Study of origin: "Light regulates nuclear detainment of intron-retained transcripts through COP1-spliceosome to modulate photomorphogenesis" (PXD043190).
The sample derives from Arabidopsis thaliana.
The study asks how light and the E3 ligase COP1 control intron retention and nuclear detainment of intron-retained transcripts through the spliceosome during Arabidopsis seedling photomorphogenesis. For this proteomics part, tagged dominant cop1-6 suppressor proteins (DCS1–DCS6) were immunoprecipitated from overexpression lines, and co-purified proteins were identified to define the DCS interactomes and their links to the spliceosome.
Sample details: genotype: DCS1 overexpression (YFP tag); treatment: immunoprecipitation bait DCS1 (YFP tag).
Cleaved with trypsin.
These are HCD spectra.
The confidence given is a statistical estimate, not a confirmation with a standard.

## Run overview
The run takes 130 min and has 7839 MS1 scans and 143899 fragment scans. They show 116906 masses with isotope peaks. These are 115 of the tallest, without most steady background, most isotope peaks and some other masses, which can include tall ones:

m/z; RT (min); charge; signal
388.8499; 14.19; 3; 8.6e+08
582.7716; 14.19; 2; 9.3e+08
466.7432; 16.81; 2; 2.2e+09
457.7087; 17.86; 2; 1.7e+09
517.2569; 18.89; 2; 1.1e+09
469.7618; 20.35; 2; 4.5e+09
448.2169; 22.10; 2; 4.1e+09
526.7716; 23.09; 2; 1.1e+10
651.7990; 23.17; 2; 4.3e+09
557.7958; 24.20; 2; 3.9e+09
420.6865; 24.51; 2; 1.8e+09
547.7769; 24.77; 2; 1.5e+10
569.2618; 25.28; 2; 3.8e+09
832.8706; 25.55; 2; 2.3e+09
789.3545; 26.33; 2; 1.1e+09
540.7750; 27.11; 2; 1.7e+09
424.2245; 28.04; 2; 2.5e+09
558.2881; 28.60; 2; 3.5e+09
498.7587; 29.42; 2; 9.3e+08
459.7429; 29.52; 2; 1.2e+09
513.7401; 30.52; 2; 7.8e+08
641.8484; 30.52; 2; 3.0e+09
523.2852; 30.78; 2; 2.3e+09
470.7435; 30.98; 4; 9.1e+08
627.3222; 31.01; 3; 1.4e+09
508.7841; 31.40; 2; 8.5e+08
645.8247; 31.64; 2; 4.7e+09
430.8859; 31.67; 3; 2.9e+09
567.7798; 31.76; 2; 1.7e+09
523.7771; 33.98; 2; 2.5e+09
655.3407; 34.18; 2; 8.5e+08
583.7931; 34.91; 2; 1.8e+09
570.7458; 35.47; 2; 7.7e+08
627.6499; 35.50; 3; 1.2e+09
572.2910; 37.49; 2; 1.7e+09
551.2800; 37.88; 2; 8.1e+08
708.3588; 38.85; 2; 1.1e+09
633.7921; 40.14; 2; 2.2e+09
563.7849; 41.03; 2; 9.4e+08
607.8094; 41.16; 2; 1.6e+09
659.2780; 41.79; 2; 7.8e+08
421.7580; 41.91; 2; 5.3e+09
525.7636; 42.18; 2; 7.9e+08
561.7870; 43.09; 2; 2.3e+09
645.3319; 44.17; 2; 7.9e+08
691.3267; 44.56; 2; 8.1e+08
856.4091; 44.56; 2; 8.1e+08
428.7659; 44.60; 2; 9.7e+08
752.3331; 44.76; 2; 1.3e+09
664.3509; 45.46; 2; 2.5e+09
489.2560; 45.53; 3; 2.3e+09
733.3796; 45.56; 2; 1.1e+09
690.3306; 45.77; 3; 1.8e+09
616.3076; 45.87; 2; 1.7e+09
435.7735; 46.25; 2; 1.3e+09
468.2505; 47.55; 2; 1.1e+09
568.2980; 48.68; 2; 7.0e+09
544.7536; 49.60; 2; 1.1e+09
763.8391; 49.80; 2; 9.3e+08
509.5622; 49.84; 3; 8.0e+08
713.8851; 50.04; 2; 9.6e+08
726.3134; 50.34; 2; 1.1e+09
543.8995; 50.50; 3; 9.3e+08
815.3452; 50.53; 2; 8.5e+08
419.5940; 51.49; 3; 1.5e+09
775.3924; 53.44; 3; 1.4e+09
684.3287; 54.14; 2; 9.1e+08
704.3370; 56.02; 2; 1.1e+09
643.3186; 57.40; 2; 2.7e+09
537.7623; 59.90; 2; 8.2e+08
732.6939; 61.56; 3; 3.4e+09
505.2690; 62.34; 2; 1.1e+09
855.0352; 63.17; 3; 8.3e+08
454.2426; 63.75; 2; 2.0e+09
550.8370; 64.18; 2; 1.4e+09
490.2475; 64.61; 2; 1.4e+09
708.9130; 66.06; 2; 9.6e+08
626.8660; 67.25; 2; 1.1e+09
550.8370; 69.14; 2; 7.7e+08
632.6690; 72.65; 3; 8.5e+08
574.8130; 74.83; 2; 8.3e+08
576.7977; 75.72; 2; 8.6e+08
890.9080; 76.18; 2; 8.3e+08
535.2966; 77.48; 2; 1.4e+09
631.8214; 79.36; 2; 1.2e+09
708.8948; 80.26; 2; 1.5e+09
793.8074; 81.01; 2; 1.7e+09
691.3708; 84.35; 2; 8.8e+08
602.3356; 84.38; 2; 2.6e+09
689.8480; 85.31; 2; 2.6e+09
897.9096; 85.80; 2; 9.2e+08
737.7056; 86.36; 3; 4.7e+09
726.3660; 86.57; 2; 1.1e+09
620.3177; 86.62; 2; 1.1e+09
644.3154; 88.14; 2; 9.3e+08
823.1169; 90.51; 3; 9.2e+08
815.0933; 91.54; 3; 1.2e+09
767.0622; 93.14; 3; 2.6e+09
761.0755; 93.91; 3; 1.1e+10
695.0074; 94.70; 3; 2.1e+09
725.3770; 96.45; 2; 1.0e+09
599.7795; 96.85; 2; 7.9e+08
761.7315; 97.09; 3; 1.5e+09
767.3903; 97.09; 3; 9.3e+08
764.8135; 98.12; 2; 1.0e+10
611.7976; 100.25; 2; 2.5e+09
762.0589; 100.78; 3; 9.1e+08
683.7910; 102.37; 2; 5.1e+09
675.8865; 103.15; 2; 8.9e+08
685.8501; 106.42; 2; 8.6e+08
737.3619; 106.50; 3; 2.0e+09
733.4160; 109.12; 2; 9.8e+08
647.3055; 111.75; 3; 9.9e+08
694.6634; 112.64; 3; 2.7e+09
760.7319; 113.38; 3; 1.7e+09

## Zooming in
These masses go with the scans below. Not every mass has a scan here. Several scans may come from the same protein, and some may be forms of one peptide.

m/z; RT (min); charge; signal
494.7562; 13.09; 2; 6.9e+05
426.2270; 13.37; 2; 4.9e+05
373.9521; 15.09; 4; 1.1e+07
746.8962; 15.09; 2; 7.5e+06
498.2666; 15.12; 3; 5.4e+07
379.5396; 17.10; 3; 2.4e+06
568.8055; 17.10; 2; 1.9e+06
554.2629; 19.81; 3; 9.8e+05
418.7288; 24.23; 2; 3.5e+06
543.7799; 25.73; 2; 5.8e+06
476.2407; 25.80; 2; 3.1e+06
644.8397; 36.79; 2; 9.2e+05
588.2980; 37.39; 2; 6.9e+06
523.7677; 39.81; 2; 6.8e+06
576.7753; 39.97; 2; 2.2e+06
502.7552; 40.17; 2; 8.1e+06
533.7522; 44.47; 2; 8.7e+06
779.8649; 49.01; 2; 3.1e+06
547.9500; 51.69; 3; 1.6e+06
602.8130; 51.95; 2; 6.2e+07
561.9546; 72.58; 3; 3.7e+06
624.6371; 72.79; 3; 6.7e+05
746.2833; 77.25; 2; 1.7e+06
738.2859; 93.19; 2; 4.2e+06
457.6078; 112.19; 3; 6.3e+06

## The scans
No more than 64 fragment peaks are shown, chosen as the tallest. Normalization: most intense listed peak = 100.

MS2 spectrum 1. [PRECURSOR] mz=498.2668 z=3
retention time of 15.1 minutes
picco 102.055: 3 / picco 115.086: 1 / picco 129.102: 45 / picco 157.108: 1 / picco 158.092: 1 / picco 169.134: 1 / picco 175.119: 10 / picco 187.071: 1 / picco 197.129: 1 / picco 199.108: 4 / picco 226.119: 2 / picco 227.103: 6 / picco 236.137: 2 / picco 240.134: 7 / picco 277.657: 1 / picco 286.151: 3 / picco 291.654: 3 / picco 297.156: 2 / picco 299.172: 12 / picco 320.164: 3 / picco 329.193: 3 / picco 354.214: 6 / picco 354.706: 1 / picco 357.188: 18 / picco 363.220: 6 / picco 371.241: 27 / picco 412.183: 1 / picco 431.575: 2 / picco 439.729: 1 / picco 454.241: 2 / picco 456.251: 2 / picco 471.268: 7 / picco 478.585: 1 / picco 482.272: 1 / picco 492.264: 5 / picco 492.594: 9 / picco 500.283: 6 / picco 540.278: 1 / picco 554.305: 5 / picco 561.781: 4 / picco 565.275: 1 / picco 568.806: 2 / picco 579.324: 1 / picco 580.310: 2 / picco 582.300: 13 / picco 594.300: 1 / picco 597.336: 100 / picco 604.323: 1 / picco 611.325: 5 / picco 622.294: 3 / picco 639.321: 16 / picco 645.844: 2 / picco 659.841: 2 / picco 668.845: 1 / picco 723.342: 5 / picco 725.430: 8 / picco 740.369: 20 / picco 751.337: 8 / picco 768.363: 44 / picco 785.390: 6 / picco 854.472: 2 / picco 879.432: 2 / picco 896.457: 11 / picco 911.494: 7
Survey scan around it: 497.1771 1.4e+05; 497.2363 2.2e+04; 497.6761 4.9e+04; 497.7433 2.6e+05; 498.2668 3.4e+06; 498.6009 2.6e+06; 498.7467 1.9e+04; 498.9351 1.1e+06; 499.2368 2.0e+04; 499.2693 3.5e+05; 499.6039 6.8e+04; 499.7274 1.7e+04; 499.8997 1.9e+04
Top candidate: REAPQGEKPEPVR
Chance of being right: 0.99
Source protein: Small ribosomal subunit protein uS19u (RPS15A, Q08112)
Fragment assignments: Imm-E = 102.06; y1-18 = 157.11; y1-17 = 158.09; int(PV-28) = 169.13; y1 = 175.12; int(GE) = 187.07; int(PV) = 197.13; int(PE-28) = 199.11; int(PQ) = 226.12; int(PE) = 227.10; b2 = 286.15; b5^2 = 291.65; int(APQ) = 297.16; y5^2 = 299.17; b6^2 = 320.16; a3 = 329.19; y3-17 = 354.21; y6-17^2 = 354.71; b3 = 357.19; y6^2 = 363.22; y3 = 371.24; int(PQGE) = 412.18; b8-18^2 = 439.73; b4 = 454.24; y8^2 = 456.25; y4-18 = 482.27; p-18^3 = 492.26; p-17^3 = 492.59; y4 = 500.28; int(PQGEK) = 540.28; a5 = 554.31; b10^2 = 561.78; b5-17 = 565.28; y10^2 = 568.81; y5-18 = 579.32; y5-17 = 580.31; b5 = 582.30; y5 = 597.34; y11^2 = 604.32; a6 = 611.33; b6-17 = 622.29; b6 = 639.32; b12^2 = 659.84; y12^2 = 668.85; y6 = 725.43; a7 = 740.37; b7-17 = 751.34; b7 = 768.36; y7 = 854.47; b8-17 = 879.43; b8 = 896.46; y8 = 911.49

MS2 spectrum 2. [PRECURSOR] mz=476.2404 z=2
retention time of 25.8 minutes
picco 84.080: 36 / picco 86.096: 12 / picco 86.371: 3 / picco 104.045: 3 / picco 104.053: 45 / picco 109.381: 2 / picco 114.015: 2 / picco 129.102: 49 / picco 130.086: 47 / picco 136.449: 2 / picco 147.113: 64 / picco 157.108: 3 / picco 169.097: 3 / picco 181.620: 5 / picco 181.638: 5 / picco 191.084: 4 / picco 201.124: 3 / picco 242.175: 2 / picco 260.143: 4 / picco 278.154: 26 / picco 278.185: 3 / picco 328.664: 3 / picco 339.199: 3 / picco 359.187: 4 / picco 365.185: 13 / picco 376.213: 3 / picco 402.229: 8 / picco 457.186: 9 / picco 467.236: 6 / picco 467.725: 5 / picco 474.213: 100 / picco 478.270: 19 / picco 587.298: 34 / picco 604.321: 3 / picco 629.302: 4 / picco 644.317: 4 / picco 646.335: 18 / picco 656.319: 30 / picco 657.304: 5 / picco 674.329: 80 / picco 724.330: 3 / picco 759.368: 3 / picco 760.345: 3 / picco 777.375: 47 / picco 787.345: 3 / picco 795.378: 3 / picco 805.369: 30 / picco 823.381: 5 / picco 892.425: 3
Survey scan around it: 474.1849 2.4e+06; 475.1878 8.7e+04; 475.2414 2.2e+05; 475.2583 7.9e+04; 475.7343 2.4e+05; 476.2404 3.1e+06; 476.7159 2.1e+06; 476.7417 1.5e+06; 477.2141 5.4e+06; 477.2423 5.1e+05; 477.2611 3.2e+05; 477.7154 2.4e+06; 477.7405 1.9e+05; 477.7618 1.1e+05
Top candidate: RAMDLSMK
Chance of being right: 0.99
Source protein: Cytochrome b-c1 complex subunit 7-1, mitochondrial (QCR7-1, Q9SUU5) (or a close relative)
Fragment assignments: Imm-K-17 = 84.08; Imm-L/I = 86.10; Imm-M = 104.05; y1-18 = 129.10; y1-17 = 130.09; y1 = 147.11; int(LS) = 201.12; y2-18 = 260.14; y2 = 278.15; b6-18^2 = 328.66; b3 = 359.19; y3 = 365.19; b4-17 = 457.19; p-18^2 = 467.24; p-17^2 = 467.73; b4 = 474.21; y4 = 478.27; b5 = 587.30; a6 = 646.34; b6-18 = 656.32; b6-17 = 657.30; b6 = 674.33; y6 = 724.33; a7 = 777.38; y7 = 795.38; b7 = 805.37

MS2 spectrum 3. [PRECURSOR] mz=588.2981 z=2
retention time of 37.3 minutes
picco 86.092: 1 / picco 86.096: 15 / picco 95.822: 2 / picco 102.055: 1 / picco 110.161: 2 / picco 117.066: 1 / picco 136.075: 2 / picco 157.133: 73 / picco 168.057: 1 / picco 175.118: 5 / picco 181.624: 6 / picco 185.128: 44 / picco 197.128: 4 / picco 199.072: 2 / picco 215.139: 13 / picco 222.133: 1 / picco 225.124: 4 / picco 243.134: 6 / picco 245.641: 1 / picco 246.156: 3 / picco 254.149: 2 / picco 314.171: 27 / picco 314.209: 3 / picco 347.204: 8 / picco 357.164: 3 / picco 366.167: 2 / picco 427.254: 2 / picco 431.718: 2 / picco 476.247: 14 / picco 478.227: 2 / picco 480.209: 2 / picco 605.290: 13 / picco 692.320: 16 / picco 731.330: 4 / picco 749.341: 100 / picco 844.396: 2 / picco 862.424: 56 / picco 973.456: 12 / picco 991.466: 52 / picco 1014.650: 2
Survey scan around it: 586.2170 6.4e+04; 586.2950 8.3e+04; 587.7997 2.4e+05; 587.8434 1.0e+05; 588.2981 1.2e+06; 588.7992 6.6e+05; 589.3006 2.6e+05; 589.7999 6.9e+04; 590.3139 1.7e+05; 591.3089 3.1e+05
Top candidate: AIELGSEETAR
Chance of being right: 0.99
Source protein: Protein AUXIN RESPONSE 4 (AXR4, Q9FZ33)
Fragment assignments: Imm-L/I = 86.10; Imm-E = 102.06; a2 = 157.13; y1 = 175.12; b2 = 185.13; int(IE-28) = 215.14; int(IE-18) = 225.12; int(IE) = 243.13; y2 = 246.16; b3 = 314.17; y3 = 347.20; y7-18^2 = 366.17; b4 = 427.25; y8^2 = 431.72; y4 = 476.25; y5 = 605.29; y6 = 692.32; y7-18 = 731.33; y7 = 749.34; y8 = 862.42; y9-18 = 973.46; y9 = 991.47

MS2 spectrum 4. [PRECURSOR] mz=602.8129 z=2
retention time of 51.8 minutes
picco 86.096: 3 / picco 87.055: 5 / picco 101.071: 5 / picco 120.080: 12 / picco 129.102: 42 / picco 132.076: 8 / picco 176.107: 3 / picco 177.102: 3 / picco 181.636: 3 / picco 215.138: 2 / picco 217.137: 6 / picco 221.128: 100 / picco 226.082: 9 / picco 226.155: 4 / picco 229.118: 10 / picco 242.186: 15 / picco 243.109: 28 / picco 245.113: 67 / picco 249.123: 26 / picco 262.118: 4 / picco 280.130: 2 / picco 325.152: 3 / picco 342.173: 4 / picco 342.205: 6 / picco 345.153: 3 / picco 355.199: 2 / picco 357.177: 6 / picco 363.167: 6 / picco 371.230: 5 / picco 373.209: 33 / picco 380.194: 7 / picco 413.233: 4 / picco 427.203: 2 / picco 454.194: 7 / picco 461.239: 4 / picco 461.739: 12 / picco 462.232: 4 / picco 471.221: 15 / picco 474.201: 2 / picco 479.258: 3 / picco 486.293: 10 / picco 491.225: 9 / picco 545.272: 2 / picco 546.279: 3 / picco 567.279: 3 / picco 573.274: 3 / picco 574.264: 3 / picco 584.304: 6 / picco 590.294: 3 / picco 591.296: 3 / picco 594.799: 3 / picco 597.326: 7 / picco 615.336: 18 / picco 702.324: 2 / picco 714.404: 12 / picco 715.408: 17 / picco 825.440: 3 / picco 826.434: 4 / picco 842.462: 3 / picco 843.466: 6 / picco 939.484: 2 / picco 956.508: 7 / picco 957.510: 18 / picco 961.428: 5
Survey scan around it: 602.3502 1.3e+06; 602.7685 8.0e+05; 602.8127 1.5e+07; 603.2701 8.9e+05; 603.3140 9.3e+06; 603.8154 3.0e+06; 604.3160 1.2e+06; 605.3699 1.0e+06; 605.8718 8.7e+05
Top candidate: TFNQVEIKPE
Chance of being right: 0.99
Source protein: Small ribosomal subunit protein uS19u (RPS15A, Q08112) (or a close relative)
Fragment assignments: Imm-L/I = 86.10; Imm-N = 87.06; Imm-Q = 101.07; Imm-F = 120.08; a2 = 221.13; int(KP) = 226.16; int(VE) = 229.12; int(IK) = 242.19; int(NQ) = 243.11; y2 = 245.11; b2 = 249.12; int(FN) = 262.12; int(VEI) = 342.21; b3-18 = 345.15; y3-18 = 355.20; int(QVE) = 357.18; b3 = 363.17; int(EIK) = 371.23; y3 = 373.21; int(NQVE) = 471.22; b4-17 = 474.20; y4 = 486.29; b4 = 491.23; b5 = 590.29; y5-18 = 597.33; y5 = 615.34; y6 = 714.40; y7-17 = 825.44; y7 = 842.46; y8-17 = 939.48; y8 = 956.51

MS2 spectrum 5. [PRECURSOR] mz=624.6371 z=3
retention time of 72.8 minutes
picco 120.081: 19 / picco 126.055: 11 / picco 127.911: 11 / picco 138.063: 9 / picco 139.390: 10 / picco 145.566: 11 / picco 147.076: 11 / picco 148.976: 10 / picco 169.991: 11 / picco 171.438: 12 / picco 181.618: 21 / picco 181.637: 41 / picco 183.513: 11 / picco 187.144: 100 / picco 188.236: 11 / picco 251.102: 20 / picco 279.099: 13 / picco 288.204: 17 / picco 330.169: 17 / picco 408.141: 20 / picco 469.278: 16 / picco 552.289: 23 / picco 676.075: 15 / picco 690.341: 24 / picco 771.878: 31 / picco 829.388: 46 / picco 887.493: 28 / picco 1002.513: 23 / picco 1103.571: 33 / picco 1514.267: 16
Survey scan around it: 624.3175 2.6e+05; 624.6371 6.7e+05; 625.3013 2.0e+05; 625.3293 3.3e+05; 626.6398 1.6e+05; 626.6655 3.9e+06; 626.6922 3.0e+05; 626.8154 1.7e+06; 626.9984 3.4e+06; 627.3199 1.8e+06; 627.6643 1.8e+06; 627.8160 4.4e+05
Top candidate: TIDYEFTDGGKEVELR
Chance of being right: 0.90
Source protein: Probable inactive shikimate kinase like 2, chloroplastic (SKL2, O82290)
Fragment assignments: Imm-F = 120.08; a2 = 187.14; int(DY-28) = 251.10; int(DY) = 279.10; y2 = 288.20; b3 = 330.17; int(DYE) = 408.14; y10^2 = 552.29; y12^2 = 690.34; y13^2 = 771.88; y14^2 = 829.39; y8 = 887.49; y9 = 1002.51; y10 = 1103.57

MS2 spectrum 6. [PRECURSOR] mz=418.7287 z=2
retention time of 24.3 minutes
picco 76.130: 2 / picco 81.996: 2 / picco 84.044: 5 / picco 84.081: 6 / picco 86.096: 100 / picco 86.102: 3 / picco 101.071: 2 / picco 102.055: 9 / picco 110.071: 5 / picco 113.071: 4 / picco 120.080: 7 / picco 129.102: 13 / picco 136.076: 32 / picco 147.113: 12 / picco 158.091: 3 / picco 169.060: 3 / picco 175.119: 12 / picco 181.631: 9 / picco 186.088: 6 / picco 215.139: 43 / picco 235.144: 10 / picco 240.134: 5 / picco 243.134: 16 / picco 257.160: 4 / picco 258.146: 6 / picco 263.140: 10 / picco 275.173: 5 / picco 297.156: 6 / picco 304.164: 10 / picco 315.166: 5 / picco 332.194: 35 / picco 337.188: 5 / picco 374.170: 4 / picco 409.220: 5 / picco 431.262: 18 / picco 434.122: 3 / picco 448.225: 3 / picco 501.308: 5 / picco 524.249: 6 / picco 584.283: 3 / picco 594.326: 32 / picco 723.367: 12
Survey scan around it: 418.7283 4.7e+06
Top candidate: LEYVGQK
Chance of being right: 0.99
Source protein: Ribonuclease III domain-containing protein RNC1, chloroplastic (RNC1, Q9SZV0)
Fragment assignments: Imm-E-18 = 84.04; Imm-K-17 = 84.08; Imm-L/I = 86.10; Imm-Q = 101.07; Imm-E = 102.06; y1-18 = 129.10; Imm-Y = 136.08; y1 = 147.11; int(GQ-28) = 158.09; int(GQ) = 186.09; a2 = 215.14; int(YV-28) = 235.14; b2 = 243.13; y2-18 = 257.16; y2-17 = 258.15; int(YV) = 263.14; y2 = 275.17; y3-17 = 315.17; y3 = 332.19; y4 = 431.26; y5 = 594.33; y6 = 723.37

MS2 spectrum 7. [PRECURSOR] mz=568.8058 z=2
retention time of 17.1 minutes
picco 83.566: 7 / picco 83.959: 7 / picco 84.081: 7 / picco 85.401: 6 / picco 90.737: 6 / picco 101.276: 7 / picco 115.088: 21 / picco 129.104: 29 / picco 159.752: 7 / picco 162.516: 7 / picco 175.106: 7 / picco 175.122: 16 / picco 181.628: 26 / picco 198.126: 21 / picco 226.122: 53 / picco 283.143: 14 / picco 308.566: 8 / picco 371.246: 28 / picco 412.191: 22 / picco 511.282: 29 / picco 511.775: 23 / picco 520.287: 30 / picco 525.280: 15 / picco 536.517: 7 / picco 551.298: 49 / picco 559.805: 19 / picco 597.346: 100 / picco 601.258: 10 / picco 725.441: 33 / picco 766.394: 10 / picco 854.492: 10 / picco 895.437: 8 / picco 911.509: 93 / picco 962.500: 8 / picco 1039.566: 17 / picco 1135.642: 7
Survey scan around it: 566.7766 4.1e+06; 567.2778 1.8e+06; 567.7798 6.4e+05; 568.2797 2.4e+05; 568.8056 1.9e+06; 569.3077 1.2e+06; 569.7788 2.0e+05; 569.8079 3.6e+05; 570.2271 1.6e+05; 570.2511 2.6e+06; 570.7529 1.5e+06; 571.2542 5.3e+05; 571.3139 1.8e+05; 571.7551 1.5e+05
Relative to scan 1, this peptide measures about 356.18 Da lighter. Shared peaks include scan 1's y1, y3, y5, y6, y7 and y8. Shifted by that mass: that scan's b5 to 226.12 (b2 here), b6 to 283.14 (b3 here), b7 to 412.19 (b4 here).
Top candidate: PQGEKPEPVR
Chance of being right: 0.99
Source protein: Small ribosomal subunit protein uS19u (RPS15A, Q08112)
Fragment assignments: Imm-K-17 = 84.08; y1 = 175.12; a2 = 198.13; b2 = 226.12; b3 = 283.14; y3 = 371.25; b4 = 412.19; y9-18^2 = 511.28; y9-17^2 = 511.78; y9^2 = 520.29; p-18^2 = 559.81; y5 = 597.35; y6 = 725.44; y7 = 854.49; y8 = 911.51; b9 = 962.50; y9 = 1039.57

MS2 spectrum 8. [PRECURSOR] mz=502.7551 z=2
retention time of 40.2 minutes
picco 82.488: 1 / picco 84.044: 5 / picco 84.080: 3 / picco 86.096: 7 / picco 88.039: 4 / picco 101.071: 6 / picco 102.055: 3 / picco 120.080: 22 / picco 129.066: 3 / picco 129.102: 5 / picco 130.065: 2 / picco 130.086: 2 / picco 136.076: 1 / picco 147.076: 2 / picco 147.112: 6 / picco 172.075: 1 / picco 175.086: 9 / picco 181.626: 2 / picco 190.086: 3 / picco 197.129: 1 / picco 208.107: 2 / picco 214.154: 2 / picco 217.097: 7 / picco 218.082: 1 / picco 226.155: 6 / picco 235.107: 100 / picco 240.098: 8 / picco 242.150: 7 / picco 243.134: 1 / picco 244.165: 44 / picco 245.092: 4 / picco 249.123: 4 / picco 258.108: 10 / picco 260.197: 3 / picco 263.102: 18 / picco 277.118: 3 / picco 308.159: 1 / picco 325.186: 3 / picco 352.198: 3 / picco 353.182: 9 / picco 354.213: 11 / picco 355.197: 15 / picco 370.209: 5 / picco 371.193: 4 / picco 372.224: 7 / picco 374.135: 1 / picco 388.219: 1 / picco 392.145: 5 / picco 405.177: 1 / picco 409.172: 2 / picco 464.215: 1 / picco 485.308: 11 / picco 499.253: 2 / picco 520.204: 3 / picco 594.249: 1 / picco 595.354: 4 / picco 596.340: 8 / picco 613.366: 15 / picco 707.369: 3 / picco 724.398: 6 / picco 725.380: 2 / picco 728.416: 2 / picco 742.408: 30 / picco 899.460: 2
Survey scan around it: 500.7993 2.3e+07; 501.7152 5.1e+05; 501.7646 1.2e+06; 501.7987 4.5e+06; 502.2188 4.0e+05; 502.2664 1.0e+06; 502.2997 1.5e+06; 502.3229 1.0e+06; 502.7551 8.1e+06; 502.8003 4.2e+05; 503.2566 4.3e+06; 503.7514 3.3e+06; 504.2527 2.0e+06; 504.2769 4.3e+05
Top candidate: DFEQIQPK
Chance of being right: 0.99
Source protein: Ribonuclease III domain-containing protein RNC1, chloroplastic (RNC1, Q9SZV0)
Fragment assignments: Imm-E-18 = 84.04; Imm-K-17 = 84.08; Imm-L/I = 86.10; a1 = 88.04; Imm-Q = 101.07; Imm-E = 102.06; Imm-F = 120.08; y1-18 = 129.10; y1-17 = 130.09; y1 = 147.11; int(QI-28) = 214.15; y2-18 = 226.16; a2 = 235.11; int(EQ-18) = 240.10; int(QI) = 242.15; y2 = 244.17; b2-18 = 245.09; int(FE-28) = 249.12; int(EQ) = 258.11; b2 = 263.10; int(FE) = 277.12; int(EQI-18) = 353.18; y3-18 = 354.21; y3-17 = 355.20; int(QIQ) = 370.21; int(EQI) = 371.19; y3 = 372.22; b3-18 = 374.14; b3 = 392.15; int(FEQ) = 405.18; y4 = 485.31; int(EQIQ) = 499.25; b4 = 520.20; y5-17 = 596.34; y5 = 613.37; y6-18 = 724.40; y6-17 = 725.38; y6 = 742.41

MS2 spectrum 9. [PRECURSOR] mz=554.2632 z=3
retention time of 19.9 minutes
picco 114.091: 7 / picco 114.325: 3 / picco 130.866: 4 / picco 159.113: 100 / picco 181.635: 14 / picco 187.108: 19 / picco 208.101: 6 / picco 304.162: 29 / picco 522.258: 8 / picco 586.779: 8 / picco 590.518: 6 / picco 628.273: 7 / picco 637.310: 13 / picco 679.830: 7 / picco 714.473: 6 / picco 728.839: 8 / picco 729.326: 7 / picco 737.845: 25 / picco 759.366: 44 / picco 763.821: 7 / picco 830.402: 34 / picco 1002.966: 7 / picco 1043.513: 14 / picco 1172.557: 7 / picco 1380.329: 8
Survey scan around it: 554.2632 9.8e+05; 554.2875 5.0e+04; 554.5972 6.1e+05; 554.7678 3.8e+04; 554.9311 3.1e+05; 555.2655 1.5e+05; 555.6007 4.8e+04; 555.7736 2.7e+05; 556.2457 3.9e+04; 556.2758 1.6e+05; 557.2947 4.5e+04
Top candidate: SVSNTENVAPKDDER
Chance of being right: 0.99
Source protein: N-(5'-phosphoribosyl)anthranilate isomerase 1, chloroplastic (PAI1, Q42440) (or a close relative)
Fragment assignments: a2 = 159.11; b2 = 187.11; y2 = 304.16; y9^2 = 522.26; y10^2 = 586.78; y11^2 = 637.31; y13-18^2 = 728.84; y13-17^2 = 729.33; y13^2 = 737.85; y6 = 759.37; y7 = 830.40; y9 = 1043.51; y10 = 1172.56

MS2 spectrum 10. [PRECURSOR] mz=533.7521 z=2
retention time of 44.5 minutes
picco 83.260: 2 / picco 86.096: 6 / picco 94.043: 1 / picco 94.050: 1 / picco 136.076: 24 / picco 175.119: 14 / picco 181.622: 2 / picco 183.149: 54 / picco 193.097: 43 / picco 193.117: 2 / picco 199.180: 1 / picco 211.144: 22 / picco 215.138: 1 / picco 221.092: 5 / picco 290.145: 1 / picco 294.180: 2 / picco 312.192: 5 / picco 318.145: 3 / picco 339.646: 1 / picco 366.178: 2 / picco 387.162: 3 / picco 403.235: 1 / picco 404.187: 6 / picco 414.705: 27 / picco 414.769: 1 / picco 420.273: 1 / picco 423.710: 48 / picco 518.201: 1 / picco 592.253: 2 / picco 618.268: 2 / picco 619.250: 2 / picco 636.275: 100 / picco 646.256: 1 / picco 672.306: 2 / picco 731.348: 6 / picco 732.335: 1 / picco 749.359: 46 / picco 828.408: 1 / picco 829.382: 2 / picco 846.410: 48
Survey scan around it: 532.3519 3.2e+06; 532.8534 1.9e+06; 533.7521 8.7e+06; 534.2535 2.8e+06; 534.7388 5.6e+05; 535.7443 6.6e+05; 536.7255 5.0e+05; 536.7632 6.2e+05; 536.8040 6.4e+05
Top candidate: GYPLTMNDR
Chance of being right: 0.99
Source protein: Ribonuclease III domain-containing protein RNC1, chloroplastic (RNC1, Q9SZV0)
Fragment assignments: Imm-L/I = 86.10; Imm-Y = 136.08; y1 = 175.12; int(PL-28) = 183.15; a2 = 193.10; int(PL) = 211.14; int(LT) = 215.14; b2 = 221.09; y2 = 290.15; int(PLT-18) = 294.18; int(PLT) = 312.19; b3 = 318.15; y6-18^2 = 366.18; y3-17 = 387.16; y3 = 404.19; y7-18^2 = 414.71; y7^2 = 423.71; y4-17 = 518.20; y5-18 = 618.27; y5-17 = 619.25; y5 = 636.28; y6-18 = 731.35; y6-17 = 732.34; y6 = 749.36; y7-18 = 828.41; y7-17 = 829.38; y7 = 846.41

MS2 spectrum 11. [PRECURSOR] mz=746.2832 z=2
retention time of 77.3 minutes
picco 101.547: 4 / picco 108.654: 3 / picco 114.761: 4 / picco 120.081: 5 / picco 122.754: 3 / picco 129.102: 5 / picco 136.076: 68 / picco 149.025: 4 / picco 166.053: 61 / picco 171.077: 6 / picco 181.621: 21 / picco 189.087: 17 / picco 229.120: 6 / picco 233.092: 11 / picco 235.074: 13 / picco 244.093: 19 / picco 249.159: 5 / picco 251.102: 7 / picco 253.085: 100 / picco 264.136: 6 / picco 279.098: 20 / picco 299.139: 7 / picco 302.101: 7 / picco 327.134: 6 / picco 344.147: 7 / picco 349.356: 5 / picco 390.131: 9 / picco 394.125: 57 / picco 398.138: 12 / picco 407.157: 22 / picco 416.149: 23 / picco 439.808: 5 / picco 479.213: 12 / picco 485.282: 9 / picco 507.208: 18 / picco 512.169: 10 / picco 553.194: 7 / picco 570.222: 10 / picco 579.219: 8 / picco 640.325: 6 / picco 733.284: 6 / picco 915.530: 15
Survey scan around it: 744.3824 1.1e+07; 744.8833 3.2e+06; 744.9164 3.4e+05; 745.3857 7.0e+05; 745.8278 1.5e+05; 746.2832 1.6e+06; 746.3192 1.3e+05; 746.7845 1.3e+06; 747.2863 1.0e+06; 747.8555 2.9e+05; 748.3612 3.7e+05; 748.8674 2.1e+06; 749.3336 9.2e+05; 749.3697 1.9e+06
Top candidate: YDDLYDQYYSM[+15.9949]
Chance of being right: 0.99
Source protein: Cytochrome b-c1 complex subunit 7-1, mitochondrial (QCR7-1, Q9SUU5)
Fragment assignments: Imm-Y = 136.08; y1 = 166.05; y2-64 = 189.09; int(DL) = 229.12; y2-18 = 235.07; int(DQ) = 244.09; a2 = 251.10; y2 = 253.09; b2 = 279.10; int(YY-28) = 299.14; int(YY) = 327.13; int(DDL) = 344.15; b3 = 394.13; y3-18 = 398.14; int(YDQ) = 407.16; y3 = 416.15; a4 = 479.21; b4 = 507.21; int(YDQY) = 570.22; y4 = 579.22

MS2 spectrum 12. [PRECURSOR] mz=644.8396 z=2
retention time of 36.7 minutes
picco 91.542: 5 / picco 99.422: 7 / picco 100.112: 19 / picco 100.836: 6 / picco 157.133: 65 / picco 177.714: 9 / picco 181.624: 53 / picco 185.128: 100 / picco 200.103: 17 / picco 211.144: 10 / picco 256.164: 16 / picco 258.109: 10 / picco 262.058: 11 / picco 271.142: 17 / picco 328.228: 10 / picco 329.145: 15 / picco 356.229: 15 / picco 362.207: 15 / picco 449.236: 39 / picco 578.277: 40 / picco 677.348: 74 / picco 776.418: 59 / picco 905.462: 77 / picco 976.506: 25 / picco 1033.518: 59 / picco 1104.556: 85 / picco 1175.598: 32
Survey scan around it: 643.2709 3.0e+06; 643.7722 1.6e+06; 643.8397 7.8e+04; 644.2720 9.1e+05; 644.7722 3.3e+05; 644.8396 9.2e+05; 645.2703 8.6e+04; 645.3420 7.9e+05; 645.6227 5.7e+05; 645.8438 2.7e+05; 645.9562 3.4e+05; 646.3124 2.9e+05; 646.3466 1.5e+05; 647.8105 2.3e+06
Top candidate: IAAGAEVVESGTGK
Chance of being right: 0.99
Source protein: Putative transferase At4g12130, mitochondrial (At4g12130, Q8L733)
Fragment assignments: a2 = 157.13; b2 = 185.13; int(AAG) = 200.10; b3 = 256.16; int(GAE) = 258.11; int(AAGA) = 271.14; int(AGAE) = 329.15; y4 = 362.21; y5 = 449.24; y6 = 578.28; y7 = 677.35; y8 = 776.42; y9 = 905.46; y10 = 976.51; y11 = 1033.52; y12 = 1104.56; y13 = 1175.60

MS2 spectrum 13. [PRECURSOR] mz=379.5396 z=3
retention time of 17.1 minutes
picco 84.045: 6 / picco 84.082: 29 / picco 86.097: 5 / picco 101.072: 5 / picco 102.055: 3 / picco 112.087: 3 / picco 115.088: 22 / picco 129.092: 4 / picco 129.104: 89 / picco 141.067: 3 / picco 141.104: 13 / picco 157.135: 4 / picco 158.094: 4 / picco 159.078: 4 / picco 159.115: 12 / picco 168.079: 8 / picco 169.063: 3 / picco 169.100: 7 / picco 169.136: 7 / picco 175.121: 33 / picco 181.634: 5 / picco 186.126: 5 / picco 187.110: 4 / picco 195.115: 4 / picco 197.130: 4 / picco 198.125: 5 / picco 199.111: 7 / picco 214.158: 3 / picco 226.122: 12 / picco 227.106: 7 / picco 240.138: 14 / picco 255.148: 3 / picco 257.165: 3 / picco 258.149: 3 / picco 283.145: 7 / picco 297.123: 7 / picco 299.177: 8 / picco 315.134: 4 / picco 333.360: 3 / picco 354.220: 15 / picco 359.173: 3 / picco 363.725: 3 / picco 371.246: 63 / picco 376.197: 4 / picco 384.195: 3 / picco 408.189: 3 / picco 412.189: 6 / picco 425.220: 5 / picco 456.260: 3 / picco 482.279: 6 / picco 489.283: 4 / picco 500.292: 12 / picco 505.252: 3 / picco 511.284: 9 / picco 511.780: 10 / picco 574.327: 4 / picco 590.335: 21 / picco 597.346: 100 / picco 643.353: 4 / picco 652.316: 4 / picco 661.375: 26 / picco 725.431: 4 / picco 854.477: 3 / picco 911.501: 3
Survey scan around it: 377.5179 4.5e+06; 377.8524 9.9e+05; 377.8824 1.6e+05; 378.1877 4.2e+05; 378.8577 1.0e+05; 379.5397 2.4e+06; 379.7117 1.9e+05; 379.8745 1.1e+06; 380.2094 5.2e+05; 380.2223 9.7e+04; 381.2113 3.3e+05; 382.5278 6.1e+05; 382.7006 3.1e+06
Same neutral mass as scan 7, at another charge and at about the same time. Shared peaks include scan 7's b2, b3, b4, y1, y3, y5, y7 and y8.
Top candidate: PQGEKPEPVR
Chance of being right: 0.99
Source protein: Small ribosomal subunit protein uS19u (RPS15A, Q08112)
Fragment assignments: Imm-E-18 = 84.05; Imm-K-17 = 84.08; Imm-Q = 101.07; Imm-E = 102.06; Imm-R-17 = 112.09; y1-17 = 158.09; int(PV-28) = 169.14; y1 = 175.12; y3^2 = 186.13; int(PV) = 197.13; a2 = 198.13; int(PE-28) = 199.11; b2 = 226.12; int(PE) = 227.11; int(EK-18) = 240.14; a3 = 255.15; y2-17 = 257.17; int(EK) = 258.15; b3 = 283.15; int(QGE-18) = 297.12; y5^2 = 299.18; int(QGE) = 315.13; y3-17 = 354.22; y3 = 371.25; a4 = 384.20; b4 = 412.19; y8^2 = 456.26; y4-18 = 482.28; y4 = 500.29; y9-18^2 = 511.28; y9-17^2 = 511.78; y5 = 597.35; y7 = 854.48; y8 = 911.50

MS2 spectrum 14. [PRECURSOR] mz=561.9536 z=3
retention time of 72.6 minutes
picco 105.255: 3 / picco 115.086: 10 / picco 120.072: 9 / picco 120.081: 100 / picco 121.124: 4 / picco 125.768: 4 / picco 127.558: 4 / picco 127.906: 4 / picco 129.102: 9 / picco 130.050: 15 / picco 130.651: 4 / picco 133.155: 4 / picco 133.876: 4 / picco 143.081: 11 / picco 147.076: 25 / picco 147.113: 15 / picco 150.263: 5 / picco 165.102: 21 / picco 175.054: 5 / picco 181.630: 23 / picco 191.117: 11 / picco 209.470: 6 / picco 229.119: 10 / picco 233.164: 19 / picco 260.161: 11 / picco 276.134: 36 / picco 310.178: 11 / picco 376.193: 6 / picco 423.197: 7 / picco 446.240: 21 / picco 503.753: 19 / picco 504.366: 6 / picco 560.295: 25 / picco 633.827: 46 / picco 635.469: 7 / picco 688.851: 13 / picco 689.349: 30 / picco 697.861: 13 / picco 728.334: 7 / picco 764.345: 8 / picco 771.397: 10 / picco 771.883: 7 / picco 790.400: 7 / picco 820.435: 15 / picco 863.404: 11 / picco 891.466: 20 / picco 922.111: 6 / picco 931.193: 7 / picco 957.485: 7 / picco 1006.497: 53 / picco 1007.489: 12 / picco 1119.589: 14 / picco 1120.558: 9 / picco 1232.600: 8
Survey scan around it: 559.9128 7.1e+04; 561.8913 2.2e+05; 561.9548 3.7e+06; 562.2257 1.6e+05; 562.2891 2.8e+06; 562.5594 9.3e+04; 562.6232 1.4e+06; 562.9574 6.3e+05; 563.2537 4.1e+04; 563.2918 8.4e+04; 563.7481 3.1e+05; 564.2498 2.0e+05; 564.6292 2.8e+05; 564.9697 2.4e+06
Top candidate: AAFQFIDAGARPEYK
Chance of being right: 0.99
Source protein: Putative calcium-transporting ATPase 11, plasma membrane-type (ACA11, Q9M2L4)
Fragment assignments: a2 = 115.09; Imm-F = 120.08; y1-18 = 129.10; b2 = 143.08; y2-17^2 = 147.08; y1 = 147.11; int(ID) = 229.12; int(FQ) = 276.13; y2 = 310.18; y8^2 = 446.24; y9^2 = 503.75; y10^2 = 560.30; y11^2 = 633.83; y12-18^2 = 688.85; y12-17^2 = 689.35; y12^2 = 697.86; y13^2 = 771.40; y7 = 820.44; y8 = 891.47; y9 = 1006.50; y10 = 1119.59

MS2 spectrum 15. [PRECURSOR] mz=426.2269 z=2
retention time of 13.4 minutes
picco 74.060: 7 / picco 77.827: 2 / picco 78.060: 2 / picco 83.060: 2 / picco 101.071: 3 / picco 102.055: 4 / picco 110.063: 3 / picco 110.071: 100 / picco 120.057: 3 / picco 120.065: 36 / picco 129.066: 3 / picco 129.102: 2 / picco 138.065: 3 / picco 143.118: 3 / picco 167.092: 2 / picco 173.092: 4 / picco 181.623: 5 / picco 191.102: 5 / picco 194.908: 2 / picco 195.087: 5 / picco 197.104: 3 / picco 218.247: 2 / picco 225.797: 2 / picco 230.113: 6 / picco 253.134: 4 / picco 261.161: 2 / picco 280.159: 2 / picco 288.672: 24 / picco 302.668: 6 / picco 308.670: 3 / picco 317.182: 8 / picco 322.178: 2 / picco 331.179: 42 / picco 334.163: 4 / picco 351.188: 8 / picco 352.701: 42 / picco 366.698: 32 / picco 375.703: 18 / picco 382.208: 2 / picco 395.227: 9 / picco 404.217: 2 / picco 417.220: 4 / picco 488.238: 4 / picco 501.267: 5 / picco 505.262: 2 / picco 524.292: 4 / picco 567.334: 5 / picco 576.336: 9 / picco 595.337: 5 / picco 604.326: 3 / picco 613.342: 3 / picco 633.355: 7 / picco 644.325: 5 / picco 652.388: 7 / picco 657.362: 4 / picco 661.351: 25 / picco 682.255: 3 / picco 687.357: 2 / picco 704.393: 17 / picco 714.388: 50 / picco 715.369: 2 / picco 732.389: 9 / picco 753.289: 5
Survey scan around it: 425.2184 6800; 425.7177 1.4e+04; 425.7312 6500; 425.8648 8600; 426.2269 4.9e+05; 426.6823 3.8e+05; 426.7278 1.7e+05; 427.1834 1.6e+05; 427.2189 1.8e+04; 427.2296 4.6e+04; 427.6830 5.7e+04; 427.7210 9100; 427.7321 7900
Top candidate: HGRPGVGAT
Chance of being right: 0.99
Source protein: Small ribosomal subunit protein uS19u (RPS15A, Q08112) (or a close relative)
Fragment assignments: Imm-T = 74.06; int(GA-28) = 101.07; y1-18 = 102.06; Imm-H = 110.07; y1 = 120.07; int(GA) = 129.07; a2 = 167.09; y2-18 = 173.09; y2 = 191.10; b2 = 195.09; y3-18 = 230.11; b5^2 = 253.13; b6^2 = 302.67; b7-18^2 = 322.18; b7^2 = 331.18; b3-17 = 334.16; b3 = 351.19; b8^2 = 366.70; int(PGVGA) = 382.21; y5 = 404.22; p-18^2 = 417.22; b5-17 = 488.24; y6 = 501.27; b5 = 505.26; a6 = 576.34; b6 = 604.33; a7 = 633.36; b7-17 = 644.33; y7 = 657.36; b7 = 661.35; a8 = 704.39; y8 = 714.39; b8-17 = 715.37; b8 = 732.39

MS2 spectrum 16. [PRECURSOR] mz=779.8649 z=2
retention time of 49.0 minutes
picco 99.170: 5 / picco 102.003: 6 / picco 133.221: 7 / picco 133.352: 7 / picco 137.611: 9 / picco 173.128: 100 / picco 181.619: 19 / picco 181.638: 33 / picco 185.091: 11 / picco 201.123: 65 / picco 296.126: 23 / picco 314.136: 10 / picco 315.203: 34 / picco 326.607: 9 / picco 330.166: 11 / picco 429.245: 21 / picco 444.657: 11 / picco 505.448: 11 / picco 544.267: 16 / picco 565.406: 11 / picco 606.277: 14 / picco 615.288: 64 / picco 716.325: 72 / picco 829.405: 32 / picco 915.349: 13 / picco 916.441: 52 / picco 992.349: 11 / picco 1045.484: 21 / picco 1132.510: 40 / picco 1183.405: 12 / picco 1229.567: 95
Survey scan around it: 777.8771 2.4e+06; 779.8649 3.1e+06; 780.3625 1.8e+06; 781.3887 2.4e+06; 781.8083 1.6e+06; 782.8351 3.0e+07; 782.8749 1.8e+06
Top candidate: SLEPSESLGDDNPAK
Chance of being right: 0.99
Source protein: Ribonuclease III domain-containing protein RNC1, chloroplastic (RNC1, Q9SZV0)
Fragment assignments: a2 = 173.13; int(PS) = 185.09; b2 = 201.12; int(EPS-18) = 296.13; int(EPS) = 314.14; y3 = 315.20; b3 = 330.17; y4 = 429.25; y5 = 544.27; y12-18^2 = 606.28; y12^2 = 615.29; y7 = 716.33; y8 = 829.41; y9 = 916.44; y10 = 1045.48; y11 = 1132.51; y12 = 1229.57

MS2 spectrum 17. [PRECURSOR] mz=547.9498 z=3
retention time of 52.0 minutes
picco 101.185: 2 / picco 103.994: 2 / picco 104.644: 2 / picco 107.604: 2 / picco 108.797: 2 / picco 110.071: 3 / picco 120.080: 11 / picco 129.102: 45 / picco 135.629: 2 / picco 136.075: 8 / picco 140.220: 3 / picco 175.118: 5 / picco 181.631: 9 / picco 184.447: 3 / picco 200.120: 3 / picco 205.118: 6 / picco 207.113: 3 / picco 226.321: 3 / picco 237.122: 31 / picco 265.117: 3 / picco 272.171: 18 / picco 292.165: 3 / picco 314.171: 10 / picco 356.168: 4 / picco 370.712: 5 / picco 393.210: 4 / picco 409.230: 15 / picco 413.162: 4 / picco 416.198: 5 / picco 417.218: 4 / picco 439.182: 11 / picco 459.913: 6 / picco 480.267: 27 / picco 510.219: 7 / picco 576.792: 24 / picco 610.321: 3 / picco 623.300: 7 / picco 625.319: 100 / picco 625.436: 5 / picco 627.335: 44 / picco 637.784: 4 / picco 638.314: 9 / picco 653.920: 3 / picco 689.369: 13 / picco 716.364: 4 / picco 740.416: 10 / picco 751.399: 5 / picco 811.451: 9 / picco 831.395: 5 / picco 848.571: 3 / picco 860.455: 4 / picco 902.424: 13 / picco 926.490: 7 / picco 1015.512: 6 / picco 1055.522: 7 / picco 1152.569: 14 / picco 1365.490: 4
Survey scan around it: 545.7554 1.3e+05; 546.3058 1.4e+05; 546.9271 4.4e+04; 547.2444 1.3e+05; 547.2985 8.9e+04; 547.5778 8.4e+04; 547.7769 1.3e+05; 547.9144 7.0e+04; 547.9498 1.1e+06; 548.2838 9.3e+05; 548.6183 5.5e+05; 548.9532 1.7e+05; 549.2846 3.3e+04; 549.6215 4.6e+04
Top candidate: TYKPPEDALFAHPR
Chance of being right: 0.99
Source protein: Ribonuclease III domain-containing protein RNC1, chloroplastic (RNC1, Q9SZV0)
Fragment assignments: Imm-H = 110.07; Imm-F = 120.08; Imm-Y = 136.08; y1 = 175.12; y3^2 = 205.12; a2 = 237.12; b2 = 265.12; y2 = 272.17; int(YK) = 292.17; y5^2 = 314.17; int(FAH) = 356.17; y6^2 = 370.71; b3 = 393.21; y3 = 409.23; b7^2 = 416.20; int(PPED) = 439.18; y12^3 = 459.91; y4 = 480.27; int(PPEDA) = 510.22; y10^2 = 576.79; int(PPEDAL) = 623.30; y11^2 = 625.32; y5 = 627.34; y12^2 = 689.37; b6 = 716.36; y6 = 740.42; y7 = 811.45; b7 = 831.40; b8 = 902.42; y8 = 926.49; b9 = 1015.51; y9 = 1055.52; y10 = 1152.57

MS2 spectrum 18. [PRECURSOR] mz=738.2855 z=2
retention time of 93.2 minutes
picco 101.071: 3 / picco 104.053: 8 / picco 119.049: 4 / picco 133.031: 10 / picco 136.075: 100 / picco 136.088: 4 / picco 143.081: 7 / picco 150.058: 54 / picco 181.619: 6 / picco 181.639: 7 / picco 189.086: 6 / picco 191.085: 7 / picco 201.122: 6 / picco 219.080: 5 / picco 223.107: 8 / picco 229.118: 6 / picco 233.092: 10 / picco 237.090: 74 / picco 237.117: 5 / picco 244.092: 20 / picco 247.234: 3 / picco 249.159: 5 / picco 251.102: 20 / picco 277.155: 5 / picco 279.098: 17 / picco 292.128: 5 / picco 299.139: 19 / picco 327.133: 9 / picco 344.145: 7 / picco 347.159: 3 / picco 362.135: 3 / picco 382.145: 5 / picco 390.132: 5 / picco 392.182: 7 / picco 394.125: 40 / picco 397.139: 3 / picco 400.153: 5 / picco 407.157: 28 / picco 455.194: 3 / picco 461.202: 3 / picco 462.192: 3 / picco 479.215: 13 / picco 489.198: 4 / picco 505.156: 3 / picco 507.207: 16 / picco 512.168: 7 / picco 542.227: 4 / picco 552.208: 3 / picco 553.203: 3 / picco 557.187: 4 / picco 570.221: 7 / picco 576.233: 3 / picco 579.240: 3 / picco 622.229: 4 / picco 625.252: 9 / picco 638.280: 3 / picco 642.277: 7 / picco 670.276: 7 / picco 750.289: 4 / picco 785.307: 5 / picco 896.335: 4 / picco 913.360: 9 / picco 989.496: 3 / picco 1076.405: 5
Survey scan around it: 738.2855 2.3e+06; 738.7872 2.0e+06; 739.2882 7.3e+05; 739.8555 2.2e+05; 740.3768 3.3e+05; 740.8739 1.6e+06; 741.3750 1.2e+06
Against scan 11, the neutral mass is about 16.00 Da lighter. Recurring here: that scan's b2, b3 and b4. Moved by the same mass: scan 11's y1 to 150.06, y2 to 237.09, y3 to 400.15.
Top candidate: YDDLYDQYYSM
Chance of being right: 0.99
Source protein: Cytochrome b-c1 complex subunit 7-1, mitochondrial (QCR7-1, Q9SUU5)
Fragment assignments: Imm-Q = 101.07; Imm-M = 104.05; Imm-Y = 136.08; y1 = 150.06; int(DL-28) = 201.12; y2-18 = 219.08; int(DL) = 229.12; y2 = 237.09; int(DQ) = 244.09; int(LY-28) = 249.16; a2 = 251.10; int(LY) = 277.16; b2 = 279.10; int(QY) = 292.13; int(YY-28) = 299.14; int(YY) = 327.13; int(DDL) = 344.15; y3-18 = 382.15; int(DLY) = 392.18; b3 = 394.13; y3 = 400.15; int(YDQ) = 407.16; int(QYY) = 455.19; a4 = 479.22; b4-18 = 489.20; b4 = 507.21; int(QYYS) = 542.23; int(YDQY) = 570.22; a5 = 642.28; b5 = 670.28; b6 = 785.31; b7-17 = 896.34; b7 = 913.36; b8 = 1076.41

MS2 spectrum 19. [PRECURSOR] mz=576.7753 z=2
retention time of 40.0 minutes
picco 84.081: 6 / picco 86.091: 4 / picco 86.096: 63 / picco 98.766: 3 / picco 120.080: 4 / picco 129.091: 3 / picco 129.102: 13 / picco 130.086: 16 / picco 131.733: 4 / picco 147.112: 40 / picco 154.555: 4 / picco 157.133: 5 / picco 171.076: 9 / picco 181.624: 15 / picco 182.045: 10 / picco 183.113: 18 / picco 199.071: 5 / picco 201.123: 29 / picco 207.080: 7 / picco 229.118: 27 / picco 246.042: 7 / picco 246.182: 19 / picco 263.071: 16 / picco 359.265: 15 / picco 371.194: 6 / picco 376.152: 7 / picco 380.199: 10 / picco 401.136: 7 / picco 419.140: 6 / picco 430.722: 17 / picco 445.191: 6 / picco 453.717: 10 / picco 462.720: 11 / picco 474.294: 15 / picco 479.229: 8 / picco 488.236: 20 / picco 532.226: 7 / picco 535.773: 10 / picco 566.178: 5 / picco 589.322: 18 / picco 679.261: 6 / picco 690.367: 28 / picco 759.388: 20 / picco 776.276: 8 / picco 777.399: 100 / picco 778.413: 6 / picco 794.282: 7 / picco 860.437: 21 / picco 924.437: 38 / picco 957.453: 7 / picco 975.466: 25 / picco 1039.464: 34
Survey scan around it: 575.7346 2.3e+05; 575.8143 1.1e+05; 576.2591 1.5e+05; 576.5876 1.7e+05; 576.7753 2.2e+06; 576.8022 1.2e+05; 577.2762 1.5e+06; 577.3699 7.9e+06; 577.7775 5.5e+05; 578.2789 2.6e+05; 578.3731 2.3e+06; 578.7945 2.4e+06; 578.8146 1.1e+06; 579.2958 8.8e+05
Top candidate: LDM[+15.9949]STDDLVK
Chance of being right: 0.99
Source protein: Small ribosomal subunit protein uS19u (RPS15A, Q08112) (or a close relative)
Fragment assignments: Imm-K-17 = 84.08; Imm-L/I = 86.10; y1-18 = 129.10; y1-17 = 130.09; y1 = 147.11; a2 = 201.12; b2 = 229.12; y2 = 246.18; int(DM[+15.9949]) = 263.07; y3 = 359.27; b3 = 376.15; y7-18^2 = 380.20; int(STDD) = 419.14; y8-64^2 = 430.72; int(TDDL) = 445.19; y8-18^2 = 453.72; y8^2 = 462.72; y4 = 474.29; y5 = 589.32; b6 = 679.26; y6 = 690.37; y7-18 = 759.39; b7-18 = 776.28; y7 = 777.40; b7 = 794.28; y8-64 = 860.44; y8 = 924.44; y9-64 = 975.47; y9 = 1039.46

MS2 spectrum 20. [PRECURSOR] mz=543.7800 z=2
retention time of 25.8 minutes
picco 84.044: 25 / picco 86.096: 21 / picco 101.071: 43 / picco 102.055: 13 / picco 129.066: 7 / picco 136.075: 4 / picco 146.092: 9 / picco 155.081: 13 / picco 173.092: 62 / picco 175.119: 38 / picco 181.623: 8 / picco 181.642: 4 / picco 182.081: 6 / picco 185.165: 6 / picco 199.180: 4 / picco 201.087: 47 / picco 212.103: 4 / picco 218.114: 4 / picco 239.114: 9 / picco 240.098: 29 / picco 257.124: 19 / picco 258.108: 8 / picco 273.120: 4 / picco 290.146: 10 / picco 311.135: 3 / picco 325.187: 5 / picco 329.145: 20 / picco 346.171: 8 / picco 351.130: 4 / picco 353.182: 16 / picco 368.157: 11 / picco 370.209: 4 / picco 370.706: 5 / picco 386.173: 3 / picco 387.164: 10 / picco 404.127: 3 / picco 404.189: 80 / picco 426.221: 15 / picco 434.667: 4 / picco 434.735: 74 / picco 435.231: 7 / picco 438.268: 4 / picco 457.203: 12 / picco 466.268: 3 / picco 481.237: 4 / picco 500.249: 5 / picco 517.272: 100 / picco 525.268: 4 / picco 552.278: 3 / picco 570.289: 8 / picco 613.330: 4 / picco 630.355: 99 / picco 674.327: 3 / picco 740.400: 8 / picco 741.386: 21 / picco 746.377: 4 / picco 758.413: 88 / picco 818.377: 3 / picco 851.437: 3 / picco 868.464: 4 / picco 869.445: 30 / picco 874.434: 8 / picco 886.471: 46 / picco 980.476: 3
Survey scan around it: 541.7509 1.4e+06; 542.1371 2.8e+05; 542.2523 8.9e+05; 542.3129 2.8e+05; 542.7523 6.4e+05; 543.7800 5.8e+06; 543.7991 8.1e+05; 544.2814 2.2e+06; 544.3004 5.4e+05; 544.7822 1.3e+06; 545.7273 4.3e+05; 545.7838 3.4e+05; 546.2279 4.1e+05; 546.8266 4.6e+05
Top candidate: AEQQLINDR
Chance of being right: 0.99
Source protein: Aspartate aminotransferase 3, chloroplastic (ASP3, P46644)
Fragment assignments: Imm-E-18 = 84.04; Imm-L/I = 86.10; Imm-Q = 101.07; Imm-E = 102.06; a2 = 173.09; y1 = 175.12; b2 = 201.09; int(EQ-18) = 240.10; int(QQ) = 257.12; int(EQ) = 258.11; y2-17 = 273.12; y2 = 290.15; b3-18 = 311.14; b3 = 329.15; int(QQL) = 370.21; y6-18^2 = 370.71; y3-17 = 387.16; y3 = 404.19; y7-18^2 = 434.74; y7-17^2 = 435.23; b4 = 457.20; y4-17 = 500.25; y4 = 517.27; b5-18 = 552.28; b5 = 570.29; y5-17 = 613.33; y5 = 630.36; y6-18 = 740.40; y6-17 = 741.39; y6 = 758.41; y7-18 = 868.46; y7-17 = 869.45; y7 = 886.47

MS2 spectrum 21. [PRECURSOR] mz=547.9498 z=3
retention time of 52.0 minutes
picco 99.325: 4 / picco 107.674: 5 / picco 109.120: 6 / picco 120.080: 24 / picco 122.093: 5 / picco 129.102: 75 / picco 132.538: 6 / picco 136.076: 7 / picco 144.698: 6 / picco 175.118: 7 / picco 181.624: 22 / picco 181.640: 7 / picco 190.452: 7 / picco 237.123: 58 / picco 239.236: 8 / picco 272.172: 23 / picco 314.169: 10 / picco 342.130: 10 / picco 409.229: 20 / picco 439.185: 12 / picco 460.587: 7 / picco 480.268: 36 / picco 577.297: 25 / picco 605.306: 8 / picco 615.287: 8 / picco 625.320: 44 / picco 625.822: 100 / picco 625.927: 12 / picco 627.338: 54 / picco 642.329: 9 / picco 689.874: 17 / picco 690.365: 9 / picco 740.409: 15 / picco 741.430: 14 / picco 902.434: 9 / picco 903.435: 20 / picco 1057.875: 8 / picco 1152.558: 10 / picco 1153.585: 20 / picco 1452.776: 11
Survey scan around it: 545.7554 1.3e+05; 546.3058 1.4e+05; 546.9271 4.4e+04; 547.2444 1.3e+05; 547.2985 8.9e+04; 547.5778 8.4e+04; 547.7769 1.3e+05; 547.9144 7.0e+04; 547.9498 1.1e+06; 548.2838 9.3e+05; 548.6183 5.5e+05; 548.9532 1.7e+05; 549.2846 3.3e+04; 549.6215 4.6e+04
Same precursor as scan 17 and at about the same time. Recurring here: that scan's y2, y3, y4, y5, y5^2, y6, y10 and y11^2.
Top candidate: TYKPPEDALFAHPR
Chance of being right: 0.99
Source protein: Ribonuclease III domain-containing protein RNC1, chloroplastic (RNC1, Q9SZV0)
Fragment assignments: Imm-F = 120.08; Imm-Y = 136.08; y1 = 175.12; a2 = 237.12; y2 = 272.17; y5^2 = 314.17; int(PED) = 342.13; y3 = 409.23; int(PPED) = 439.19; y4 = 480.27; y11^2 = 625.32; y5 = 627.34; y6 = 740.41; b8 = 902.43; y10 = 1152.56

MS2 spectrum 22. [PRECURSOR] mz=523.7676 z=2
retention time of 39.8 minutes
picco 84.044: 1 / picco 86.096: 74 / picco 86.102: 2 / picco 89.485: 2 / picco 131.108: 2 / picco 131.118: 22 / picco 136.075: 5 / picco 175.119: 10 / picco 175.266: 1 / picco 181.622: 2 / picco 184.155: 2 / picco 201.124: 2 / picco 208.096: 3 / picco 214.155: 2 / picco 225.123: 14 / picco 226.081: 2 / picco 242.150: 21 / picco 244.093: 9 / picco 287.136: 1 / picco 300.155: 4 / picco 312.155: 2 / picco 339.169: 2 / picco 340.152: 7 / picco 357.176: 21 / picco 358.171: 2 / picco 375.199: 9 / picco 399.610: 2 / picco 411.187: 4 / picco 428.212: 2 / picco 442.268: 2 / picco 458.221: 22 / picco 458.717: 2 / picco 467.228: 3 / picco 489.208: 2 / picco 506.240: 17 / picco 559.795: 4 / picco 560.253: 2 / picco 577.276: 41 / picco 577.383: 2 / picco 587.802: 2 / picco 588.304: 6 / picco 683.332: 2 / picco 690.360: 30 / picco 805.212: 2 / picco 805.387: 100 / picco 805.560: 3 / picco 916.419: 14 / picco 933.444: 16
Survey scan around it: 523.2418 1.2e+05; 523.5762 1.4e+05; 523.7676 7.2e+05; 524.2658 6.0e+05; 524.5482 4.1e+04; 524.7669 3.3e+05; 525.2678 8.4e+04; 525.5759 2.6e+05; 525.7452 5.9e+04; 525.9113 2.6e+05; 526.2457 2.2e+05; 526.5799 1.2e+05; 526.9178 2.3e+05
Top candidate: IQDIAMAER
Chance of being right: 0.99
Source protein: Ribonuclease III domain-containing protein RNC1, chloroplastic (RNC1, Q9SZV0)
Fragment assignments: Imm-E-18 = 84.04; Imm-L/I = 86.10; y1 = 175.12; a2 = 214.16; b2-17 = 225.12; b2 = 242.15; int(QD) = 244.09; y2-17 = 287.14; int(DIA) = 300.16; b3-18 = 339.17; b3-17 = 340.15; b3 = 357.18; y3-17 = 358.17; y3 = 375.20; int(QDIA) = 428.21; y8-18^2 = 458.22; y8-17^2 = 458.72; y8^2 = 467.23; y4-17 = 489.21; y4 = 506.24; y5-17 = 560.25; y5 = 577.28; y6 = 690.36; y7 = 805.39; y8-17 = 916.42; y8 = 933.44

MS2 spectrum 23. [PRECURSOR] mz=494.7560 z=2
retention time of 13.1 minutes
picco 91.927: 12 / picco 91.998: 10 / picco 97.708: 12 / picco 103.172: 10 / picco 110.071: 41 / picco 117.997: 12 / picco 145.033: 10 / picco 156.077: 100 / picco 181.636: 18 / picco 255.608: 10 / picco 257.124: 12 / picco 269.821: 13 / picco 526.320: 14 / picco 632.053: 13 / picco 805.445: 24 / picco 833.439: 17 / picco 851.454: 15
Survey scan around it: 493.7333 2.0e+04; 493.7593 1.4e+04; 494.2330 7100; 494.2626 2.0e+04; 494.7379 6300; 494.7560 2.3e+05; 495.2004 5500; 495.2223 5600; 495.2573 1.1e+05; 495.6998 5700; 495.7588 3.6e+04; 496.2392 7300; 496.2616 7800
Top candidate: HGRPGVGATH
Chance of being right: 0.90
Source protein: Small ribosomal subunit protein uS19u (RPS15A, Q08112) (or a close relative)
Fragment assignments: Imm-H = 110.07; y1 = 156.08; y2 = 257.12; a9 = 805.45; b9 = 833.44; y9 = 851.45

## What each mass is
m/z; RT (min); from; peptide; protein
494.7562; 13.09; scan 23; HGRPGVGATH; RPS15A (or a close relative)
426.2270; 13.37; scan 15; HGRPGVGAT; RPS15A (or a close relative)
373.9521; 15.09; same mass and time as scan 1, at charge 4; REAPQGEKPEPVR; RPS15A
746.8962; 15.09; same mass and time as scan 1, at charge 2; REAPQGEKPEPVR; RPS15A
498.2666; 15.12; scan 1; REAPQGEKPEPVR; RPS15A
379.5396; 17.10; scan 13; PQGEKPEPVR; RPS15A
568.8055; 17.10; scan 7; PQGEKPEPVR; RPS15A
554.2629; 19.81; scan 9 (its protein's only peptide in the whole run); SVSNTENVAPKDDER; PAI1 (or a close relative) (rests on one peptide)
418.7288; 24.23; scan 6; LEYVGQK; RNC1
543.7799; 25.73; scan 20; AEQQLINDR; ASP3
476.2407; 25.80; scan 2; RAMDLSMK; QCR7-1 (or a close relative)
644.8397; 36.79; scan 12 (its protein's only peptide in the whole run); IAAGAEVVESGTGK; At4g12130 (rests on one peptide)
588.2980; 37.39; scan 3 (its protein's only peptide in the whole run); AIELGSEETAR; AXR4 (rests on one peptide)
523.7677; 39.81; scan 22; IQDIAMAER; RNC1
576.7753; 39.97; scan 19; LDM[+15.9949]STDDLVK; RPS15A (or a close relative)
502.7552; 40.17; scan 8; DFEQIQPK; RNC1
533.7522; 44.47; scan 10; GYPLTMNDR; RNC1
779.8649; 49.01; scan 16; SLEPSESLGDDNPAK; RNC1
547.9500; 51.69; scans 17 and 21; TYKPPEDALFAHPR; RNC1
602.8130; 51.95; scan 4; TFNQVEIKPE; RPS15A (or a close relative)
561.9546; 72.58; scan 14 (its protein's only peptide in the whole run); AAFQFIDAGARPEYK; ACA11 (rests on one peptide)
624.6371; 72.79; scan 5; TIDYEFTDGGKEVELR; SKL2
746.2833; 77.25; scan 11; YDDLYDQYYSM[+15.9949]; QCR7-1
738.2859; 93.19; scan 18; YDDLYDQYYSM; QCR7-1
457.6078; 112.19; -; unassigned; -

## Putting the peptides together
- Scans 1, 4, 7, 13, 15, 19 and 23: 6 peptides of Small ribosomal subunit protein uS19u (RPS15A, Q08112). These scans cover residues 33-42, 72-84, 108-117 and 135-144 of its 152 residues. 4 of the peptides could also come from a close relative.
- Scans 2, 11 and 18: 2 peptides of Cytochrome b-c1 complex subunit 7-1, mitochondrial (QCR7-1, Q9SUU5). These scans cover residues 35-45 and 68-75 of its 122 residues. 1 of the peptides could also come from a close relative.
- Scans 6, 8, 10, 16, 17, 21 and 22: 6 peptides of Ribonuclease III domain-containing protein RNC1, chloroplastic (RNC1, Q9SZV0). These scans cover residues 151-165, 334-347, 378-386, 424-439 and 528-535 of its 537 residues.